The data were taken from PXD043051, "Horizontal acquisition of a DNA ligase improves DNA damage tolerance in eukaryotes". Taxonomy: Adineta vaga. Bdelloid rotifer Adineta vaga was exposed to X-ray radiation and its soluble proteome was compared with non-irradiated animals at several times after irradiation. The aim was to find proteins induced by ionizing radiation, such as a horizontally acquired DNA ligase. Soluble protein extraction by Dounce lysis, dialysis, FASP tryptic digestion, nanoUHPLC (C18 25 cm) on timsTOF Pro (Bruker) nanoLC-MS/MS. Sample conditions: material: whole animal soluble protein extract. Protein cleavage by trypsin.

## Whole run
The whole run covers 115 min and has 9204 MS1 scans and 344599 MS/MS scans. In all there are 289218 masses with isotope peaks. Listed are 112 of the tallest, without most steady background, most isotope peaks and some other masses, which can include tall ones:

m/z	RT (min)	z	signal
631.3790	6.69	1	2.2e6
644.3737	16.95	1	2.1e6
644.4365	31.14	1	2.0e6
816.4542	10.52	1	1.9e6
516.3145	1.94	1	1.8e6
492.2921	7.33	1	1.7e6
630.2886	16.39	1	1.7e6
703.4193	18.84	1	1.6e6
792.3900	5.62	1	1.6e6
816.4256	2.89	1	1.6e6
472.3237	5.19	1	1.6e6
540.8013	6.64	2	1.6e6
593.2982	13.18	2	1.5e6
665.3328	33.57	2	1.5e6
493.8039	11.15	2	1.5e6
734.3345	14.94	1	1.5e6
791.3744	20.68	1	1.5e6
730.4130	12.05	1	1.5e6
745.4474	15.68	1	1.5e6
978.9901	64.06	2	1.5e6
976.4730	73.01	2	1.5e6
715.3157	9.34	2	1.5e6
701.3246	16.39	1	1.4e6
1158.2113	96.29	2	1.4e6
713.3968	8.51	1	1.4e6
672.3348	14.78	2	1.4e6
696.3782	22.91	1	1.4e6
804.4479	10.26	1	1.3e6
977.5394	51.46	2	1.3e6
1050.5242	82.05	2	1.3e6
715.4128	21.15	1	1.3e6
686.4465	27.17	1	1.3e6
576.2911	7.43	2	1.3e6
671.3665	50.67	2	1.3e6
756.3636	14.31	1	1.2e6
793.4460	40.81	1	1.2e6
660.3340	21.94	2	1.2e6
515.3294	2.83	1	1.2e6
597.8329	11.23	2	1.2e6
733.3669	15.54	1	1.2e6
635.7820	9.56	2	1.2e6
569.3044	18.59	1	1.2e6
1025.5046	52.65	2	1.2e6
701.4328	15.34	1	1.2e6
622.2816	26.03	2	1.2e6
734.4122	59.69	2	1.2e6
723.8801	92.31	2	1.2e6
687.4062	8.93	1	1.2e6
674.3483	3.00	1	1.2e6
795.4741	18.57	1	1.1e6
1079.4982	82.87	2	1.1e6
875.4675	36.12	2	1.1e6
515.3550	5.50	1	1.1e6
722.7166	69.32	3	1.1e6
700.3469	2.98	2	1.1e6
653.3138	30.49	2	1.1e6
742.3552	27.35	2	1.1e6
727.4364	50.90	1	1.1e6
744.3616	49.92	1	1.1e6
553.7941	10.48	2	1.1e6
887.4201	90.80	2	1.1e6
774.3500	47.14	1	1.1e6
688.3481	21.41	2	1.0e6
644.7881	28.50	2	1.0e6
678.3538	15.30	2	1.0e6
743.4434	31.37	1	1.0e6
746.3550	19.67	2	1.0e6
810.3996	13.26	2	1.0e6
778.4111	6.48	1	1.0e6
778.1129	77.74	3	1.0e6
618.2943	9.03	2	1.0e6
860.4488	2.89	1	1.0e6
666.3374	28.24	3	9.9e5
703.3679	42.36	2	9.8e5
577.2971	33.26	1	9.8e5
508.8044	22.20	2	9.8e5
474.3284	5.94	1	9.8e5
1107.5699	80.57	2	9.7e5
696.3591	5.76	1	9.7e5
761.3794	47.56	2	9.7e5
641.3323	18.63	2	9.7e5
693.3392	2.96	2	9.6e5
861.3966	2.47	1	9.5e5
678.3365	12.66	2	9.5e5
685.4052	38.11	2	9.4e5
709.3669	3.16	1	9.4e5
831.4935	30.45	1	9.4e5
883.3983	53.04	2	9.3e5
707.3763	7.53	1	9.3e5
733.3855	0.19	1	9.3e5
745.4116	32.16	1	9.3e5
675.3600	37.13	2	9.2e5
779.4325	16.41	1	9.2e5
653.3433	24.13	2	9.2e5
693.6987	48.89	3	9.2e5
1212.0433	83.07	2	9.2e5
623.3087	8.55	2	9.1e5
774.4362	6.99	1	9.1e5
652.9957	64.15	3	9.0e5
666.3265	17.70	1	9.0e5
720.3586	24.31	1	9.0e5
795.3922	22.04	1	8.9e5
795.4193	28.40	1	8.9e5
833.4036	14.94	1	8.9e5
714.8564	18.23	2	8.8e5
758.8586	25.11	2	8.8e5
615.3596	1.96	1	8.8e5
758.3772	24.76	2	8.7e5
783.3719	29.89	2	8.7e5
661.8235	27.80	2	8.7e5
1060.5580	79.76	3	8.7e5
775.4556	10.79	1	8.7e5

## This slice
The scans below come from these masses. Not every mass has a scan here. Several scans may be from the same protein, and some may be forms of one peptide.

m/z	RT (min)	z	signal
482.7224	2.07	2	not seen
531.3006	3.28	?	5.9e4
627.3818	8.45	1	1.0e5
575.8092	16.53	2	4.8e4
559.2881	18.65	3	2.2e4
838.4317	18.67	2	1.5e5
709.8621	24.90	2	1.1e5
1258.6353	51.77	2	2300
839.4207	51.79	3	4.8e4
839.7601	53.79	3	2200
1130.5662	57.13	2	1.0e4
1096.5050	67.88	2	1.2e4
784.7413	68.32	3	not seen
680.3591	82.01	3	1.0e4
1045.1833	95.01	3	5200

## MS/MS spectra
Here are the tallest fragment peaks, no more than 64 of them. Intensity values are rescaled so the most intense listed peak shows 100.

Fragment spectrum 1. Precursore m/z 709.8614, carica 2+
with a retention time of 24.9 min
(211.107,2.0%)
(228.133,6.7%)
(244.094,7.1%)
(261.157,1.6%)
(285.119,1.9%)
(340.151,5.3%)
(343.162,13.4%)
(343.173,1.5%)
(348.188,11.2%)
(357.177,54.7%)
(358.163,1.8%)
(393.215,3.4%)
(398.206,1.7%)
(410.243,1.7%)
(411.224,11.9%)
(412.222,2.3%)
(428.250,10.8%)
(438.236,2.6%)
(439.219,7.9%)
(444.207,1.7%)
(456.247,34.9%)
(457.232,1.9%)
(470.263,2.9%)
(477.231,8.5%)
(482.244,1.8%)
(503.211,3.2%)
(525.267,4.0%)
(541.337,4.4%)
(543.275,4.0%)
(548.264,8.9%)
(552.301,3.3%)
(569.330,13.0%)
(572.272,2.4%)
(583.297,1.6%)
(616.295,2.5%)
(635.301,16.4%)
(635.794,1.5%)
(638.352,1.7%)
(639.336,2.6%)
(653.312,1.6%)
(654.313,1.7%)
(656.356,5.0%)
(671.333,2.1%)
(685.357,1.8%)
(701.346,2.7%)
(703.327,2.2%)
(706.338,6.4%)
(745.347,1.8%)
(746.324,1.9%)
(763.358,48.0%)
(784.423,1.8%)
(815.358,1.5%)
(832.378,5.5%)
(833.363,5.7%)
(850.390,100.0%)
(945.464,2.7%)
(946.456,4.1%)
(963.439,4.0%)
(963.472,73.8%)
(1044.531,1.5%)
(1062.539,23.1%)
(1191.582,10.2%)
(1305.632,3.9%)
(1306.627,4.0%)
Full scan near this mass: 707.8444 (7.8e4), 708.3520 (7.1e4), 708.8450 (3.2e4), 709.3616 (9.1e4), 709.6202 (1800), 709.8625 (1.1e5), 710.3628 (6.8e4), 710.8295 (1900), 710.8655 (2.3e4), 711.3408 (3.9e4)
Candidate: INEVISGSSAEANK
How sure: high
Close rivals: nothing close
From: Uncharacterized protein (XAT740_LOCUS16725, A0A814LSF6, Adineta ricciae)
Assigned peaks: 211.107 b2-NH3, 228.133 b2, 244.094 int NE, 261.157 y2, 340.151 b3-NH3, 343.162 int NEV, 357.177 b3, 428.250 a4, 438.236 b4-H2O, 439.219 b4-NH3, 444.207 y4-NH3, 456.247 b4, 482.244 y10++, 541.337 a5, 552.301 b5-NH3, 569.330 b5, 638.352 b6-H2O, 639.336 b6-NH3, 653.312 y13++, 656.356 b6, 701.346 precursor-NH3++, 706.338 y7, 745.347 y8-H2O, 746.324 y8-NH3, 763.358 y8, 832.378 y9-H2O, 833.363 y9-NH3, 850.390 y9, 945.464 y10-H2O, 946.456 y10-NH3, 963.472 y10, 1044.531 y11-H2O, 1062.539 y11, 1191.582 y12, 1305.632 y13, 1306.627 y13 M+1

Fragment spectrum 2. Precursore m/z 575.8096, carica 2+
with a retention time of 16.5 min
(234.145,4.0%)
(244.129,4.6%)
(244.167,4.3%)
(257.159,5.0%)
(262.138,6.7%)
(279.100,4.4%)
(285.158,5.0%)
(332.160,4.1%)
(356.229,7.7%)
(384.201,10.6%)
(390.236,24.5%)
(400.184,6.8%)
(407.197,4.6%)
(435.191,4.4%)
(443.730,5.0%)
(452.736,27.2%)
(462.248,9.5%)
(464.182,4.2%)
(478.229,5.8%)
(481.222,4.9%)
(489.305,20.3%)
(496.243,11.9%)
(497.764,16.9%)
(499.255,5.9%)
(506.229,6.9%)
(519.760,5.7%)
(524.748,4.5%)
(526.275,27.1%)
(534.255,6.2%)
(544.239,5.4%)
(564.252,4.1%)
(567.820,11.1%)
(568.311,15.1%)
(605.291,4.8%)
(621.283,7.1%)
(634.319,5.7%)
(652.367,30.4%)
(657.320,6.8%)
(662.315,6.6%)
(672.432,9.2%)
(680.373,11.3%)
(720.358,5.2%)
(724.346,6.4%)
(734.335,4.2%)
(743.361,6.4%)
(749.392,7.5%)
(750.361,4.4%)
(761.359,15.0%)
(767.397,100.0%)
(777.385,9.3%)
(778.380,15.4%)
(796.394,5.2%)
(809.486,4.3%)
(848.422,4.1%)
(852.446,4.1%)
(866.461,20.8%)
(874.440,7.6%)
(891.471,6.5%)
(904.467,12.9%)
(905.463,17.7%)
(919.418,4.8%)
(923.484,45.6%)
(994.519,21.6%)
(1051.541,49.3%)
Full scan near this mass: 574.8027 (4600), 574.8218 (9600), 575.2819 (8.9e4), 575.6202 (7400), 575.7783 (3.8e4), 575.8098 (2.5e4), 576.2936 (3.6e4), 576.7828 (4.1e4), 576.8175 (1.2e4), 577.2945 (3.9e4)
Candidate: VGAGVDYVKDK
How sure: high
Close rivals: nothing close
From: Uncharacterized protein (XAT740_LOCUS16725, A0A814LSF6, Adineta ricciae)
Assigned peaks: 244.129 y2-H2O, 257.159 a4, 262.138 y2, 279.100 int DY, 285.158 b4, 384.201 y6++, 390.236 y3, 435.191 int GVDY, 462.248 y8++, 489.305 y4, 497.764 y9++, 499.255 b6, 526.275 y10++, 634.319 a7, 652.367 y5, 662.315 b7, 749.392 y6-H2O, 750.361 y6-NH3, 767.397 y6, 866.461 y7, 905.463 y8-H2O, 923.484 y8, 994.519 y9, 1051.541 y10

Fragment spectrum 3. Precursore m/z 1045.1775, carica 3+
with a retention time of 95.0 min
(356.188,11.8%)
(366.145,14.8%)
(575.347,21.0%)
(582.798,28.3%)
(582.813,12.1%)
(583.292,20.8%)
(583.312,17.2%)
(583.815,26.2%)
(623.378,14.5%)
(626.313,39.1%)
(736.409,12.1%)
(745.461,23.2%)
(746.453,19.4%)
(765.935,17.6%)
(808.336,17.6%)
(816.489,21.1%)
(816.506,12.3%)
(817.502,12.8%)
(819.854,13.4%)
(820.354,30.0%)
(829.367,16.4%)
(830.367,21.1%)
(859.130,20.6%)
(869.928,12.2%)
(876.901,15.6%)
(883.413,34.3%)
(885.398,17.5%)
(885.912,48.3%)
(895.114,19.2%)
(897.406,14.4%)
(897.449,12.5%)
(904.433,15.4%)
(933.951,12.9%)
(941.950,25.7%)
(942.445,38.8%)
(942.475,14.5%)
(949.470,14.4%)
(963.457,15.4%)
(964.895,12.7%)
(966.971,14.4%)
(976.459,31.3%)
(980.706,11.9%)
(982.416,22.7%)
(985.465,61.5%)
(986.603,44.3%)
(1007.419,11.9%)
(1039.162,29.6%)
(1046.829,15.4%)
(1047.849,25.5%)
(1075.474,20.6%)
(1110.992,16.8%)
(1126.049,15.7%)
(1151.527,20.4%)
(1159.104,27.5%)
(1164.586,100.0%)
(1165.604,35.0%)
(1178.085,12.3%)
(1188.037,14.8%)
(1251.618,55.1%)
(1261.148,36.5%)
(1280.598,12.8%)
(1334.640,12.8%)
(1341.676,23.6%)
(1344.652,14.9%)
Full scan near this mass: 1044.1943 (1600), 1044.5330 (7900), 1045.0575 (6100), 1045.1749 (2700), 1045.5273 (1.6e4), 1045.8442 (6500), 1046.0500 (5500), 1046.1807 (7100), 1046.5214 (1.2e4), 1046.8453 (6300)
Candidate: DLGYTTQFDDHLSYLLSPALSSYELER
How sure: low
Close rivals: nothing close
From: Centrosomal protein of 76 kDa (XAT740_LOCUS25638, A0A814Z8N7, Adineta ricciae), if the peptide is right
Assigned peaks: 582.798 y10++, 626.313 y11++, 819.854 b14-H2O++, 820.354 b14-NH3++, 876.901 b15-NH3++, 883.413 y7, 885.398 b15++, 941.950 b16++, 942.445 b16++ M+1, 976.459 b17-H2O++, 985.465 b17++, 1039.162 precursor-H2O+++, 1126.049 b20++, 1164.586 y10, 1178.085 y20++, 1251.618 y11, 1334.640 y23-NH3++

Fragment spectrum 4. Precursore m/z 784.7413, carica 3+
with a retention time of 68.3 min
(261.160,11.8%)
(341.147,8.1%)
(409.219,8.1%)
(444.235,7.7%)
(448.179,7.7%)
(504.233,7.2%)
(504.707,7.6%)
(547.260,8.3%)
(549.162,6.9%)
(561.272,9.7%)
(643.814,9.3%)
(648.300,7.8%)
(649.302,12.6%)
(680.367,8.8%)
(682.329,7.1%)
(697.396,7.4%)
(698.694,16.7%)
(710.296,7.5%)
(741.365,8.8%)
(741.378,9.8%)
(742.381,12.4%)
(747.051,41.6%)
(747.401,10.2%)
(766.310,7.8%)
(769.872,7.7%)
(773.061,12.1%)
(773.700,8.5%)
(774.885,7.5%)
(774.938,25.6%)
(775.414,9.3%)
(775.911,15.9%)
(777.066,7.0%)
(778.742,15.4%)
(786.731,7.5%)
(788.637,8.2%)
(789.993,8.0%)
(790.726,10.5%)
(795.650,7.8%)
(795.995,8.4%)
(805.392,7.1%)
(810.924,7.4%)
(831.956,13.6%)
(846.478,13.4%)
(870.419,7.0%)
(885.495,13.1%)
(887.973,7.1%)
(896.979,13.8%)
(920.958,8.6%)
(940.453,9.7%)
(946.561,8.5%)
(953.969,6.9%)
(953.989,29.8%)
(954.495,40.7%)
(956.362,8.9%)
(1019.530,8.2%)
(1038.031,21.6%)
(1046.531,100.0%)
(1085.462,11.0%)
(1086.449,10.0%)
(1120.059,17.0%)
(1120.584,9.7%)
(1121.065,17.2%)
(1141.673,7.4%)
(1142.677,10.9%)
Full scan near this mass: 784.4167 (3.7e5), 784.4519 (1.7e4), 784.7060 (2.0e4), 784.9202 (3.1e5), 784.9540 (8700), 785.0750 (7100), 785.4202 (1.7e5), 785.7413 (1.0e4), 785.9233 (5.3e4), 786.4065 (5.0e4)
Candidate: IFGQDENGVNHPVVSFVQPLR
How sure: fairly high
Close rivals: nothing close
From: Centrosomal protein of 76 kDa (XAT740_LOCUS25638, A0A814Z8N7, Adineta ricciae)
Assigned peaks: 261.160 b2, 448.179 int FGQD, 561.272 b5, 747.051 y20+++, 774.938 y14++, 778.742 precursor-H2O+++, 831.956 y15++, 846.478 y7, 887.973 y16-NH3++, 953.989 y17++, 954.495 y17++ M+1, 1038.031 y19-NH3++, 1046.531 y19++, 1120.059 y20++, 1141.673 y10

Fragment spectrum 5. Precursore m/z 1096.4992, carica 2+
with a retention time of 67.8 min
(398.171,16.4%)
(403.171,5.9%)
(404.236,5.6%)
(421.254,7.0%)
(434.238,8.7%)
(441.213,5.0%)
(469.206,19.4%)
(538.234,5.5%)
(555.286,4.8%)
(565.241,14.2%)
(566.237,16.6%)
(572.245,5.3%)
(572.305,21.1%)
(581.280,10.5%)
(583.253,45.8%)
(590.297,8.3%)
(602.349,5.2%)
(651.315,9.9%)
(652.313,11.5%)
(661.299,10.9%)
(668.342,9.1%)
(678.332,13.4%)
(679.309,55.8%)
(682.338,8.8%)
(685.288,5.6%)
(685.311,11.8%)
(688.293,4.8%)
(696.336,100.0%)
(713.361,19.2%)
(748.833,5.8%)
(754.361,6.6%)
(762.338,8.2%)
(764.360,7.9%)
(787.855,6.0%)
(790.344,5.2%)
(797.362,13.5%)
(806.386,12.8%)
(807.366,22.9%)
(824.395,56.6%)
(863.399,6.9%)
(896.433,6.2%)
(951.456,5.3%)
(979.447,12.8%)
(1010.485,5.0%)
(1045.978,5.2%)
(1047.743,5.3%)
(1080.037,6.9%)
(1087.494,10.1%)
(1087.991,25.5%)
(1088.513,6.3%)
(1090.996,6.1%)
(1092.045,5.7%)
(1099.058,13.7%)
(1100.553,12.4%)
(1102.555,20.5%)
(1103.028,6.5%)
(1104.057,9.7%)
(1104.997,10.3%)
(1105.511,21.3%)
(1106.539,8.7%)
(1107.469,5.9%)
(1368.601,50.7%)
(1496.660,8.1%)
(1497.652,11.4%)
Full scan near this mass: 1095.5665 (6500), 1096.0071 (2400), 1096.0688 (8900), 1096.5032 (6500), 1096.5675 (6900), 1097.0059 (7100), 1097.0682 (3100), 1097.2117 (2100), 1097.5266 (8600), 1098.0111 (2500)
Candidate: SFYANIQPTC(+57.02)NVDTC(+57.02)VFR
How sure: high
Close rivals: nothing close
From: Centrosomal protein of 76 kDa (XAT740_LOCUS25638, A0A814Z8N7, Adineta ricciae)
Assigned peaks: 398.171 b3, 404.236 y3-NH3, 421.254 y3, 441.213 a4, 469.206 b4, 565.241 b5-H2O, 581.280 y4, 583.253 b5, 668.342 a6, 678.332 b6-H2O, 679.309 b6-NH3, 682.338 y5, 696.336 b6, 748.833 y12++, 797.362 y6, 806.386 b7-H2O, 807.366 b7-NH3, 824.395 b7, 896.433 y7, 979.447 y16++, 1010.485 y8, 1087.494 precursor-H2O++, 1087.991 precursor-NH3++, 1368.601 y11, 1496.660 y12, 1497.652 y12 M+1

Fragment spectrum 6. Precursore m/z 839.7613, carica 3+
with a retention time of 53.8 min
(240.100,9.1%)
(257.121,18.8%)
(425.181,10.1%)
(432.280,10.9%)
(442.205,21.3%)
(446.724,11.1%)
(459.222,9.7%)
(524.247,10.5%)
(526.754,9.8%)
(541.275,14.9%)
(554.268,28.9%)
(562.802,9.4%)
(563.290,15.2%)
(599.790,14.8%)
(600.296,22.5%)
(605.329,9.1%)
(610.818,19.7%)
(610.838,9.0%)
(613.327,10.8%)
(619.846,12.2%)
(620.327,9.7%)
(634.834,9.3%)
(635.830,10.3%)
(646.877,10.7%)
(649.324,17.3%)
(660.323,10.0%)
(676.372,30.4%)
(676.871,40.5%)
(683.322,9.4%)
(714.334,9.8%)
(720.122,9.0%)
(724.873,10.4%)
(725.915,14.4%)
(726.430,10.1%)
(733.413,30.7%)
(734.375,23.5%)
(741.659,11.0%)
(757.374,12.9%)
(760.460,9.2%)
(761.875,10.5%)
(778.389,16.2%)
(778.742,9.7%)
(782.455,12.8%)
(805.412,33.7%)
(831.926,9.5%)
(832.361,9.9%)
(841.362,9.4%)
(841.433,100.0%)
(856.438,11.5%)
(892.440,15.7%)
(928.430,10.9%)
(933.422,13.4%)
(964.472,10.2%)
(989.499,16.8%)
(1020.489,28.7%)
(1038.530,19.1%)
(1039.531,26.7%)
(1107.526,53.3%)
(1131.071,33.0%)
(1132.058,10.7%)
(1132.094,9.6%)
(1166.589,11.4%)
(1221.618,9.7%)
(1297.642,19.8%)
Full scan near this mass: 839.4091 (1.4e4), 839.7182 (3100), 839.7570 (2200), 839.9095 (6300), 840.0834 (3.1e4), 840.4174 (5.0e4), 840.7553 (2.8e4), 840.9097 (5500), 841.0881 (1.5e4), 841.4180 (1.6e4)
Candidate: NAANAVGDKIN(+0.98)EVISGSSAEANKEK
How sure: fairly high
Close rivals: nothing close
From: Uncharacterized protein (XAT740_LOCUS16725, A0A814LSF6, Adineta ricciae)
Assigned peaks: 240.100 b3-NH3, 425.181 b5-NH3, 442.205 b5, 524.247 b6-NH3, 526.754 b11-NH3++, 541.275 b6, 554.268 y11++, 599.790 b12++, 649.324 b13++, 724.873 y14++, 1020.489 y10, 1038.530 y20++, 1107.526 y11, 1131.071 y22++, 1166.589 y23++, 1297.642 b13

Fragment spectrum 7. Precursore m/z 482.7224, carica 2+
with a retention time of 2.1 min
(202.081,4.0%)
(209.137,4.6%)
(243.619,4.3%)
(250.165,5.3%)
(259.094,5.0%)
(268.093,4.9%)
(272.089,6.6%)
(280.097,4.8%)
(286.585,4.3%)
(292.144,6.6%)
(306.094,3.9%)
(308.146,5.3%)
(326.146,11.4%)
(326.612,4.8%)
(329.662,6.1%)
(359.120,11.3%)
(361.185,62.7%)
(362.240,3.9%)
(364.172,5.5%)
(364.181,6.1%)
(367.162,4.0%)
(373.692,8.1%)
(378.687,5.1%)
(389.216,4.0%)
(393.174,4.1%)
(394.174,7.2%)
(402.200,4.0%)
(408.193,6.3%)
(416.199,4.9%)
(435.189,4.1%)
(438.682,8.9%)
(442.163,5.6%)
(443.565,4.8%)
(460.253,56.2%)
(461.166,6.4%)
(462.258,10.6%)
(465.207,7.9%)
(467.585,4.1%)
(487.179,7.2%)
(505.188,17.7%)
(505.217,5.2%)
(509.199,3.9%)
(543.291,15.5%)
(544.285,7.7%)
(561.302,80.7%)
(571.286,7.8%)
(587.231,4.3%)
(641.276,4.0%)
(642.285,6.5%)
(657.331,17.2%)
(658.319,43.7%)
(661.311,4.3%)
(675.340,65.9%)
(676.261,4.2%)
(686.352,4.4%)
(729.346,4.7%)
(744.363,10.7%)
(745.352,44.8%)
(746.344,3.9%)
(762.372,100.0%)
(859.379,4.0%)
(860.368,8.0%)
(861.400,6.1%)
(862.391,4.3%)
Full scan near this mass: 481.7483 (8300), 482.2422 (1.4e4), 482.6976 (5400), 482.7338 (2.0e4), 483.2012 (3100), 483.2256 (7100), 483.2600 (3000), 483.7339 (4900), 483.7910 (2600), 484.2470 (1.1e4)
Candidate: DSSNTVGER
How sure: high
Close rivals: nothing close
From: Uncharacterized protein (XAT740_LOCUS16725, A0A814LSF6, Adineta ricciae)
Assigned peaks: 202.081 int SN, 272.089 b3-H2O, 329.662 y6-NH3++, 361.185 y3, 402.200 int SNTV, 416.199 y8-H2O++, 460.253 y4, 487.179 b5-H2O, 505.188 b5, 543.291 y5-H2O, 561.302 y5, 587.231 b6-NH3, 657.331 y6-H2O, 658.319 y6-NH3, 675.340 y6, 744.363 y7-H2O, 745.352 y7-NH3, 762.372 y7

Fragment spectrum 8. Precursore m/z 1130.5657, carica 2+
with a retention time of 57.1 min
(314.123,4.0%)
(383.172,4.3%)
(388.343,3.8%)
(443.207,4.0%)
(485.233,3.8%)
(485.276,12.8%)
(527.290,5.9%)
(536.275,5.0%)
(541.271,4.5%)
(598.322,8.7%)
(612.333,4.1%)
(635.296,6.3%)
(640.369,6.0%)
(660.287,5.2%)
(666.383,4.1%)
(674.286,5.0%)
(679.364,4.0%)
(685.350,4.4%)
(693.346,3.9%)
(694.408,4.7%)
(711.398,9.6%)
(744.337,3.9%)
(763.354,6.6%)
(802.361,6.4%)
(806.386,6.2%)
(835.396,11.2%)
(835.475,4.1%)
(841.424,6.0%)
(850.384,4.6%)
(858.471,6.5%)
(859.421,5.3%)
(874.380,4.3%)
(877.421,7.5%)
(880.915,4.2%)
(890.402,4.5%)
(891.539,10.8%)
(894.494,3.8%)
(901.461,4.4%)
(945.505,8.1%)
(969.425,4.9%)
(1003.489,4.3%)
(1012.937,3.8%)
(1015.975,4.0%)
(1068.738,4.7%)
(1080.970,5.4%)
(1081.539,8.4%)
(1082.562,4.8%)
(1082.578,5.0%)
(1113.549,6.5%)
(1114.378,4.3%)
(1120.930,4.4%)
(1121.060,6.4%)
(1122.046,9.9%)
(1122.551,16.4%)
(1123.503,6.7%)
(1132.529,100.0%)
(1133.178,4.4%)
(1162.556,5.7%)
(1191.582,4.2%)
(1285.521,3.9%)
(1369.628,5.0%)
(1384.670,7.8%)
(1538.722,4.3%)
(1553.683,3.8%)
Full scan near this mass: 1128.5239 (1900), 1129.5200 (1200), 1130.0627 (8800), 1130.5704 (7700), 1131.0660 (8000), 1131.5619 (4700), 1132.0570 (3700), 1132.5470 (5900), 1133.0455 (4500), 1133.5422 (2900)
Candidate: NAANAVGDKINEVISGSSAEANK picked at isotope +1
How sure: low
Close rivals: NAANAVGDKIN(+0.98)EVISGSSAEANK [very low]
Either deamidation, or the instrument picked a heavier isotope.
From: Uncharacterized protein (XAT740_LOCUS16725, A0A814LSF6, Adineta ricciae), if the peptide is right
Assigned peaks (top candidate): 541.271 b6, 763.354 y8, 841.424 b9, 850.384 y9, 1121.060 precursor-H2O++, 1191.582 y12

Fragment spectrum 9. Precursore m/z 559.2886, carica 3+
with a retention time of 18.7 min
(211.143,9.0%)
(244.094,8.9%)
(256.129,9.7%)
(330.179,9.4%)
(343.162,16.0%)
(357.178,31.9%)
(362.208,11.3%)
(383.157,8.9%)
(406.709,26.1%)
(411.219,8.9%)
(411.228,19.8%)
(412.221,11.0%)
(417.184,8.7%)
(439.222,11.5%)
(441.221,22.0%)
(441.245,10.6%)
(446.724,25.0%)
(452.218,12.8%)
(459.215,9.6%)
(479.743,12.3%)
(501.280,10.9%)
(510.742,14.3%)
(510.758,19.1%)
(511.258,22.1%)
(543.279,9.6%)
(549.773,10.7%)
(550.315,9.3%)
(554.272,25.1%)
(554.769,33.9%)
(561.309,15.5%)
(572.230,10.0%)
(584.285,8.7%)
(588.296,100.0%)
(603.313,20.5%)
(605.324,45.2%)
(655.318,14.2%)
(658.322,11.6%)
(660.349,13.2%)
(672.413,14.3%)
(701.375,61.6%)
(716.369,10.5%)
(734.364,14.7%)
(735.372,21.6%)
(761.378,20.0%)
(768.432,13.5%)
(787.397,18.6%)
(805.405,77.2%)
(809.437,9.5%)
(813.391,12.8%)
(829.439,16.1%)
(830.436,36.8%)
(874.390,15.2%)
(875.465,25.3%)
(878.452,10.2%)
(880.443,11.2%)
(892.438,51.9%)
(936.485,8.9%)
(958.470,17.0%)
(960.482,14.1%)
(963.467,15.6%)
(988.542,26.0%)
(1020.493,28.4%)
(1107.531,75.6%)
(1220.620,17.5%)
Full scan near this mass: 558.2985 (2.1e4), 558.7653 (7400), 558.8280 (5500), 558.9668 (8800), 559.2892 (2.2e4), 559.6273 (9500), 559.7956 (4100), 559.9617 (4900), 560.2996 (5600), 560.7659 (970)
Relative to scan 1, the neutral mass is about 257.14 Da heavier. Recurring here: that scan's b3. Moved by the same mass: that scan's y7 to 963.467 (y9 here), y8 to 1020.493 (y10 here), y9 to 1107.531 (y11 here), y10 to 1220.620 (y12 here).
Candidate: INEVISGSSAEANKEK
How sure: fairly high
Close rivals: INEVISGSASEANKEK [very low]
The peaks leave doubt about the order of one residue pair.
From: Uncharacterized protein (XAT740_LOCUS16725, A0A814LSF6, Adineta ricciae)
Assigned peaks (top candidate): 357.178 b3, 439.222 b4-NH3, 510.758 y10++, 511.258 y10++ M+1, 554.272 y11++, 554.769 y11++ M+1, 660.349 y13++, 958.470 b10, 963.467 y9, 1020.493 y10, 1107.531 y11, 1220.620 y12

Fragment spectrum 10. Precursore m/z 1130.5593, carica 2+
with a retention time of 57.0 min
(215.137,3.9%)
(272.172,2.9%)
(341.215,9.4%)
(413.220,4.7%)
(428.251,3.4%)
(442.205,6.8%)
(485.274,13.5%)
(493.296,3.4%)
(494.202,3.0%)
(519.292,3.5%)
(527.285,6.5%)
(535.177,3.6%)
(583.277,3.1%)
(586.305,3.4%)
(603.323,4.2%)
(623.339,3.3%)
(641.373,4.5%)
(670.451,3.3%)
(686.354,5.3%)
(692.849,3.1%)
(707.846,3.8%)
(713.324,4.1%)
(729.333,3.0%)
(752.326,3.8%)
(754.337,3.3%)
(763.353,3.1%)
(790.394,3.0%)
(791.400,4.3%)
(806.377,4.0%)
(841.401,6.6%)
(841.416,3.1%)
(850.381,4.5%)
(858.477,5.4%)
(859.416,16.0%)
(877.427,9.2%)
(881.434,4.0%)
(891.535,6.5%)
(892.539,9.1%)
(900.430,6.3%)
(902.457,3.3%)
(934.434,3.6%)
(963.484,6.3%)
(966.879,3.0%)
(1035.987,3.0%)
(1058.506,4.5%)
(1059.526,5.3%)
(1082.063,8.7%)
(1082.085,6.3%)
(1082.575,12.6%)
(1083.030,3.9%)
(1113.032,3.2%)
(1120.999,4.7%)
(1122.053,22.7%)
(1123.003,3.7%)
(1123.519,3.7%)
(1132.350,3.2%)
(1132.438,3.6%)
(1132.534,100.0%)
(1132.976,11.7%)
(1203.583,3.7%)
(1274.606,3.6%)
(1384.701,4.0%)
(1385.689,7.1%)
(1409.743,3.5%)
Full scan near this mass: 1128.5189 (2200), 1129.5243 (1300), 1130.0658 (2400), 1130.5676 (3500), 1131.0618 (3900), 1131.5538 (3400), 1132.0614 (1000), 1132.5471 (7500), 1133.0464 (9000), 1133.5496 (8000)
Candidate: NAANAVGDKINEVISGSSAEANK picked at isotope +1
How sure: low
Close rivals: NAANAVGDKIN(+0.98)EVISGSSAEANK [very low]
Either deamidation, or the instrument picked a heavier isotope.
From: Uncharacterized protein (XAT740_LOCUS16725, A0A814LSF6, Adineta ricciae), if the peptide is right
Assigned peaks (top candidate): 442.205 b5, 713.324 b8, 763.353 y8, 841.416 b9, 850.381 y9, 963.484 y10, 1409.743 b14

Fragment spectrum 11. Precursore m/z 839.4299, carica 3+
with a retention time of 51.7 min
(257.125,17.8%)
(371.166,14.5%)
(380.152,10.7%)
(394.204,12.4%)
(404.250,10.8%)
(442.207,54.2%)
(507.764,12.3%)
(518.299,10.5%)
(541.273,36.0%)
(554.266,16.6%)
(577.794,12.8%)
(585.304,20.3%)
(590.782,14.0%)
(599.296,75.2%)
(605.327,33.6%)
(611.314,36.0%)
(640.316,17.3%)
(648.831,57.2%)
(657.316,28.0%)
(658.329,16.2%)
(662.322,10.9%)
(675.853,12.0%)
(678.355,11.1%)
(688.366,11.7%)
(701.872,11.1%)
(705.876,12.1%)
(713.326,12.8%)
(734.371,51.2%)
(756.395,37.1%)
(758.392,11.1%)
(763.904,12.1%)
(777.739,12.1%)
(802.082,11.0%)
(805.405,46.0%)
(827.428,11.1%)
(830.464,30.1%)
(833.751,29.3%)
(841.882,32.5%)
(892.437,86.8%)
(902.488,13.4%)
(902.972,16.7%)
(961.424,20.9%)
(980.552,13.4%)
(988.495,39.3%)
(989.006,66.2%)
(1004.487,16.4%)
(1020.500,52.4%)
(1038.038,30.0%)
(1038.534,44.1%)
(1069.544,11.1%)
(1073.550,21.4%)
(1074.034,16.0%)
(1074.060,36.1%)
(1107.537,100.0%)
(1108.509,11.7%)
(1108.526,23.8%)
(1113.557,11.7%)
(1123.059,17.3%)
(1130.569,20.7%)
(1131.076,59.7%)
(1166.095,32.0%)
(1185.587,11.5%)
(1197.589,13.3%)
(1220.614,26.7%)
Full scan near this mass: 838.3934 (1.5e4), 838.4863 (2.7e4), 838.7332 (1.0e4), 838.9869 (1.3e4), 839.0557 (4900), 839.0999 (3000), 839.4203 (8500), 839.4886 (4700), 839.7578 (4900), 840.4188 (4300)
Compared with scan 6, this peptide measures about 0.99 Da lighter. The peaks in common include scan 6's b5, b6, y10, y11 and y11++. Moved by the same mass, divided by the ion's charge: scan 6's b12++ to 599.296, b13++ to 648.831, y20++ to 1038.038, y22++ to 1130.569, y23++ to 1166.095.
Candidate: NAANAVGDKINEVISGSSAEANKEK
How sure: high
Close rivals: nothing close
From: Uncharacterized protein (XAT740_LOCUS16725, A0A814LSF6, Adineta ricciae)
Assigned peaks: 257.125 b3, 371.166 b4, 404.250 y3, 442.207 b5, 518.299 y4, 541.273 b6, 554.266 y11++, 590.782 b12-NH3++, 599.296 b12++, 640.316 b13-NH3++, 648.831 b13++, 713.326 b8, 833.751 precursor-NH3+++, 902.488 y17++, 988.495 y19++, 1020.500 y10, 1038.038 y20++, 1038.534 y20++ M+1, 1073.550 y21++, 1074.060 y21++ M+1, 1107.537 y11, 1130.569 y22++, 1166.095 y23++, 1185.587 b24++, 1197.589 b12, 1220.614 y12

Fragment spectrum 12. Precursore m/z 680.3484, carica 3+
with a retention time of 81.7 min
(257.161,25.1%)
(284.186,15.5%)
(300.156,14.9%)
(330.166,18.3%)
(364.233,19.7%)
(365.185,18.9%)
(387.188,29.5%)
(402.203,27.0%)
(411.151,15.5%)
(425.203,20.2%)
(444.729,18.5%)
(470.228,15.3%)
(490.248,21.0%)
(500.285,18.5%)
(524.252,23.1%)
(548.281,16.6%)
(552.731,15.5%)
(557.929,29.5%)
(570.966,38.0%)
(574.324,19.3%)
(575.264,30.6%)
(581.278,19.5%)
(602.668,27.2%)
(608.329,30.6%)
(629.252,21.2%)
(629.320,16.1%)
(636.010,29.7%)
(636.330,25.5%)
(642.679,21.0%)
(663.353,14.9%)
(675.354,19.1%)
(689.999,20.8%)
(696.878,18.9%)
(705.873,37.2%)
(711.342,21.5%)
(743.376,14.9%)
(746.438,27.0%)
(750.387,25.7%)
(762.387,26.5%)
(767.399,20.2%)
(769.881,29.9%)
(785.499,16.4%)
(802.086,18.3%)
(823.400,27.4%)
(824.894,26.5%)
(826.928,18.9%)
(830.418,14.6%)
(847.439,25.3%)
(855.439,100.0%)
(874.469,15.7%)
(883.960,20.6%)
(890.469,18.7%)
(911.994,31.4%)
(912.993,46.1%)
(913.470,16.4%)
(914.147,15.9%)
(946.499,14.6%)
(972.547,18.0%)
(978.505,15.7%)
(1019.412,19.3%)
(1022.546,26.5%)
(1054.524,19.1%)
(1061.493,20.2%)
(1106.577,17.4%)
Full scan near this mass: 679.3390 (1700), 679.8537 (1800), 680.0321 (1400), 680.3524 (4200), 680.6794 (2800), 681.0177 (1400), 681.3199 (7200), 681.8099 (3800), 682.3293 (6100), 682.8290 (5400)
Candidate: DTLGEIHLVSSHFLEWR
How sure: fairly high
Close rivals: nothing close
From: Centrosomal protein of 76 kDa (XAT740_LOCUS25638, A0A814Z8N7, Adineta ricciae)
Assigned peaks: 300.156 int LGE, 330.166 b3, 364.233 int IHL, 387.188 b4, 490.248 y3, 608.329 y15+++, 629.320 b6, 636.330 b12-H2O++, 705.873 y11++, 750.387 y5, 826.928 y13++, 855.439 y14++, 911.994 y15++

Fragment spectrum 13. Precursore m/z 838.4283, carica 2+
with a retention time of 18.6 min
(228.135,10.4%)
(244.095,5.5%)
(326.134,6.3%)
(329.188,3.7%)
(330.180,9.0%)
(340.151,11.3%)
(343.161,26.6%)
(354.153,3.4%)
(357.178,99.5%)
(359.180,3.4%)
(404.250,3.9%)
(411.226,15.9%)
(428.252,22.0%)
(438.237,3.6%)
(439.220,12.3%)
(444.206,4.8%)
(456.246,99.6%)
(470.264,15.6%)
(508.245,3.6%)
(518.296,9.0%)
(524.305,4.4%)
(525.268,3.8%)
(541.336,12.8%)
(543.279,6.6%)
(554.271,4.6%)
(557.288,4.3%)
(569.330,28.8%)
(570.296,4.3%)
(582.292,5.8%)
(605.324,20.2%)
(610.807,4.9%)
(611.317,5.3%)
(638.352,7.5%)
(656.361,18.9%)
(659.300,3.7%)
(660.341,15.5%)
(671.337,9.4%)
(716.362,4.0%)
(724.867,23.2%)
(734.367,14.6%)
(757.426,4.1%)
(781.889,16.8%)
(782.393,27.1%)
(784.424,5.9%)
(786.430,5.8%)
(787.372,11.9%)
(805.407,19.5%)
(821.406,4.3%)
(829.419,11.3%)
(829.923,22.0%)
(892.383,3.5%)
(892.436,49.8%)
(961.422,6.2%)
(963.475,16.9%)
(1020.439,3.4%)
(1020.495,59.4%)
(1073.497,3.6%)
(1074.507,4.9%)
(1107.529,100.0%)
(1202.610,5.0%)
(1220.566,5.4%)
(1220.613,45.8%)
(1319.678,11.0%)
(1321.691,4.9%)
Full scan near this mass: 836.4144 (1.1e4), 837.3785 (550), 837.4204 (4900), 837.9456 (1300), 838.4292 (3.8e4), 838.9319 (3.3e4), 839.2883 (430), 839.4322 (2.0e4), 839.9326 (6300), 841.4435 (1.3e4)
Same neutral mass as scan 9, at another charge and at about the same time. Recurring here: scan 9's b3, y9, y10, y11, y11++, y12 and y13++.
Candidate: INEVISGSSAEANKEK
How sure: high
Close rivals: nothing close
From: Uncharacterized protein (XAT740_LOCUS16725, A0A814LSF6, Adineta ricciae)
Assigned peaks: 228.135 b2, 244.095 int NE, 340.151 b3-NH3, 343.161 int NEV, 357.178 b3, 404.250 y3, 428.252 a4, 438.237 b4-H2O, 439.220 b4-NH3, 456.246 b4, 518.296 y4, 541.336 a5, 554.271 y11++, 569.330 b5, 610.807 y12++, 638.352 b6-H2O, 656.361 b6, 660.341 y13++, 724.867 y14++, 781.889 y15++, 782.393 y15++ M+1, 829.419 precursor-H2O++, 829.923 precursor-NH3++, 963.475 y9, 1020.495 y10, 1107.529 y11, 1202.610 y12-H2O, 1220.613 y12, 1319.678 y13

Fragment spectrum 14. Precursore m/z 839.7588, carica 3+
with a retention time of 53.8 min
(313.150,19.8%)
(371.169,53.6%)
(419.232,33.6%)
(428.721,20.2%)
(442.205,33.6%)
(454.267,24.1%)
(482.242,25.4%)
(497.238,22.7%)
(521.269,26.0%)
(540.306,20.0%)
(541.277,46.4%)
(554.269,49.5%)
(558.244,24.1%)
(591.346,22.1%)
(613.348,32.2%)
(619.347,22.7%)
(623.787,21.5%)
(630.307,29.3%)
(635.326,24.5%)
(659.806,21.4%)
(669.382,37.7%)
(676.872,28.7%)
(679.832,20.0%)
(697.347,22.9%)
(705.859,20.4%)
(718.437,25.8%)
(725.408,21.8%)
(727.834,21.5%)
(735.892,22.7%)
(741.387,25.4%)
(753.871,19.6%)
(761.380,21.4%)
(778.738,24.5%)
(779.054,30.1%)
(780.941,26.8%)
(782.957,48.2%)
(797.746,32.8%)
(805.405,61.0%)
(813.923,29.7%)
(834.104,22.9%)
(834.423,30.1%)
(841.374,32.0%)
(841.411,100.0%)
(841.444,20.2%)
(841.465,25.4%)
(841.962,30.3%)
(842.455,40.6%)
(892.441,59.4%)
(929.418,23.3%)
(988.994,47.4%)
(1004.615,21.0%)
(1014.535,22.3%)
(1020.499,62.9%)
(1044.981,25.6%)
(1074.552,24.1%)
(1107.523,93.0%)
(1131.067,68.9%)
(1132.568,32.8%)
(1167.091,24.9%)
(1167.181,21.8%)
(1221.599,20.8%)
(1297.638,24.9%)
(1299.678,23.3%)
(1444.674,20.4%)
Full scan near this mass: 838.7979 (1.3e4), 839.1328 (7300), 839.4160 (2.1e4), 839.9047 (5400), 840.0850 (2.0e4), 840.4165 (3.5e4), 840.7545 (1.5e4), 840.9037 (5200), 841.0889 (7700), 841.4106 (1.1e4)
Same precursor as scan 6 and at about the same time. Recurring here: that scan's b5, b6, b13, y10, y11, y11++ and y22++.
Candidate: NAANAVGDKIN(+0.98)EVISGSSAEANKEK
How sure: medium
Close rivals: nothing close
From: Uncharacterized protein (XAT740_LOCUS16725, A0A814LSF6, Adineta ricciae), if the peptide is right
Assigned peaks: 371.169 b4, 442.205 b5, 482.242 y9++, 541.277 b6, 554.269 y11++, 697.347 b14-NH3++, 705.859 b14++, 841.411 b9, 988.994 y19++, 1020.499 y10, 1107.523 y11, 1131.067 y22++, 1297.638 b13

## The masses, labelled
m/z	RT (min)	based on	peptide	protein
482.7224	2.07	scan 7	DSSNTVGER	Uncharacterized protein (A0A814LSF6)
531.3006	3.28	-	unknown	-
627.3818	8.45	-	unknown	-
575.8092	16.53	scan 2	VGAGVDYVKDK	Uncharacterized protein (A0A814LSF6)
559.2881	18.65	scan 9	INEVISGSSAEANKEK	Uncharacterized protein (A0A814LSF6)
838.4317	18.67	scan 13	INEVISGSSAEANKEK	Uncharacterized protein (A0A814LSF6)
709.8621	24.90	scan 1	INEVISGSSAEANK	Uncharacterized protein (A0A814LSF6)
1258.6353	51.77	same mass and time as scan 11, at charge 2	NAANAVGDKINEVISGSSAEANKEK	Uncharacterized protein (A0A814LSF6)
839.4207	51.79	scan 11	NAANAVGDKINEVISGSSAEANKEK	Uncharacterized protein (A0A814LSF6)
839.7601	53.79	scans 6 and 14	NAANAVGDKIN(+0.98)EVISGSSAEANKEK	Uncharacterized protein (A0A814LSF6)
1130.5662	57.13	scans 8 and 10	NAANAVGDKINEVISGSSAEANK picked at isotope +1 (uncertain)	Uncharacterized protein (A0A814LSF6), if the peptide is right
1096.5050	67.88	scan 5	SFYANIQPTC(+57.02)NVDTC(+57.02)VFR	Centrosomal protein of 76 kDa (A0A814Z8N7)
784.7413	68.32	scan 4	IFGQDENGVNHPVVSFVQPLR	Centrosomal protein of 76 kDa (A0A814Z8N7)
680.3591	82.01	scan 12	DTLGEIHLVSSHFLEWR	Centrosomal protein of 76 kDa (A0A814Z8N7)
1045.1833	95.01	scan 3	DLGYTTQFDDHLSYLLSPALSSYELER (uncertain)	Centrosomal protein of 76 kDa (A0A814Z8N7), if the peptide is right

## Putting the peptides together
- Scans 1, 2, 6, 7, 9, 11 and 13: 5 peptides of Uncharacterized protein (XAT740_LOCUS16725, A0A814LSF6, Adineta ricciae). These scans cover residues 6-30 and 33-52 of its 71 residues. Scans 8, 10 and 14 may belong here too.
- Scans 4, 5 and 12: 3 peptides of Centrosomal protein of 76 kDa (XAT740_LOCUS25638, A0A814Z8N7, Adineta ricciae). These scans cover residues 214-230, 322-342 and 479-496 of its 677 residues. Scan 3 may belong here too.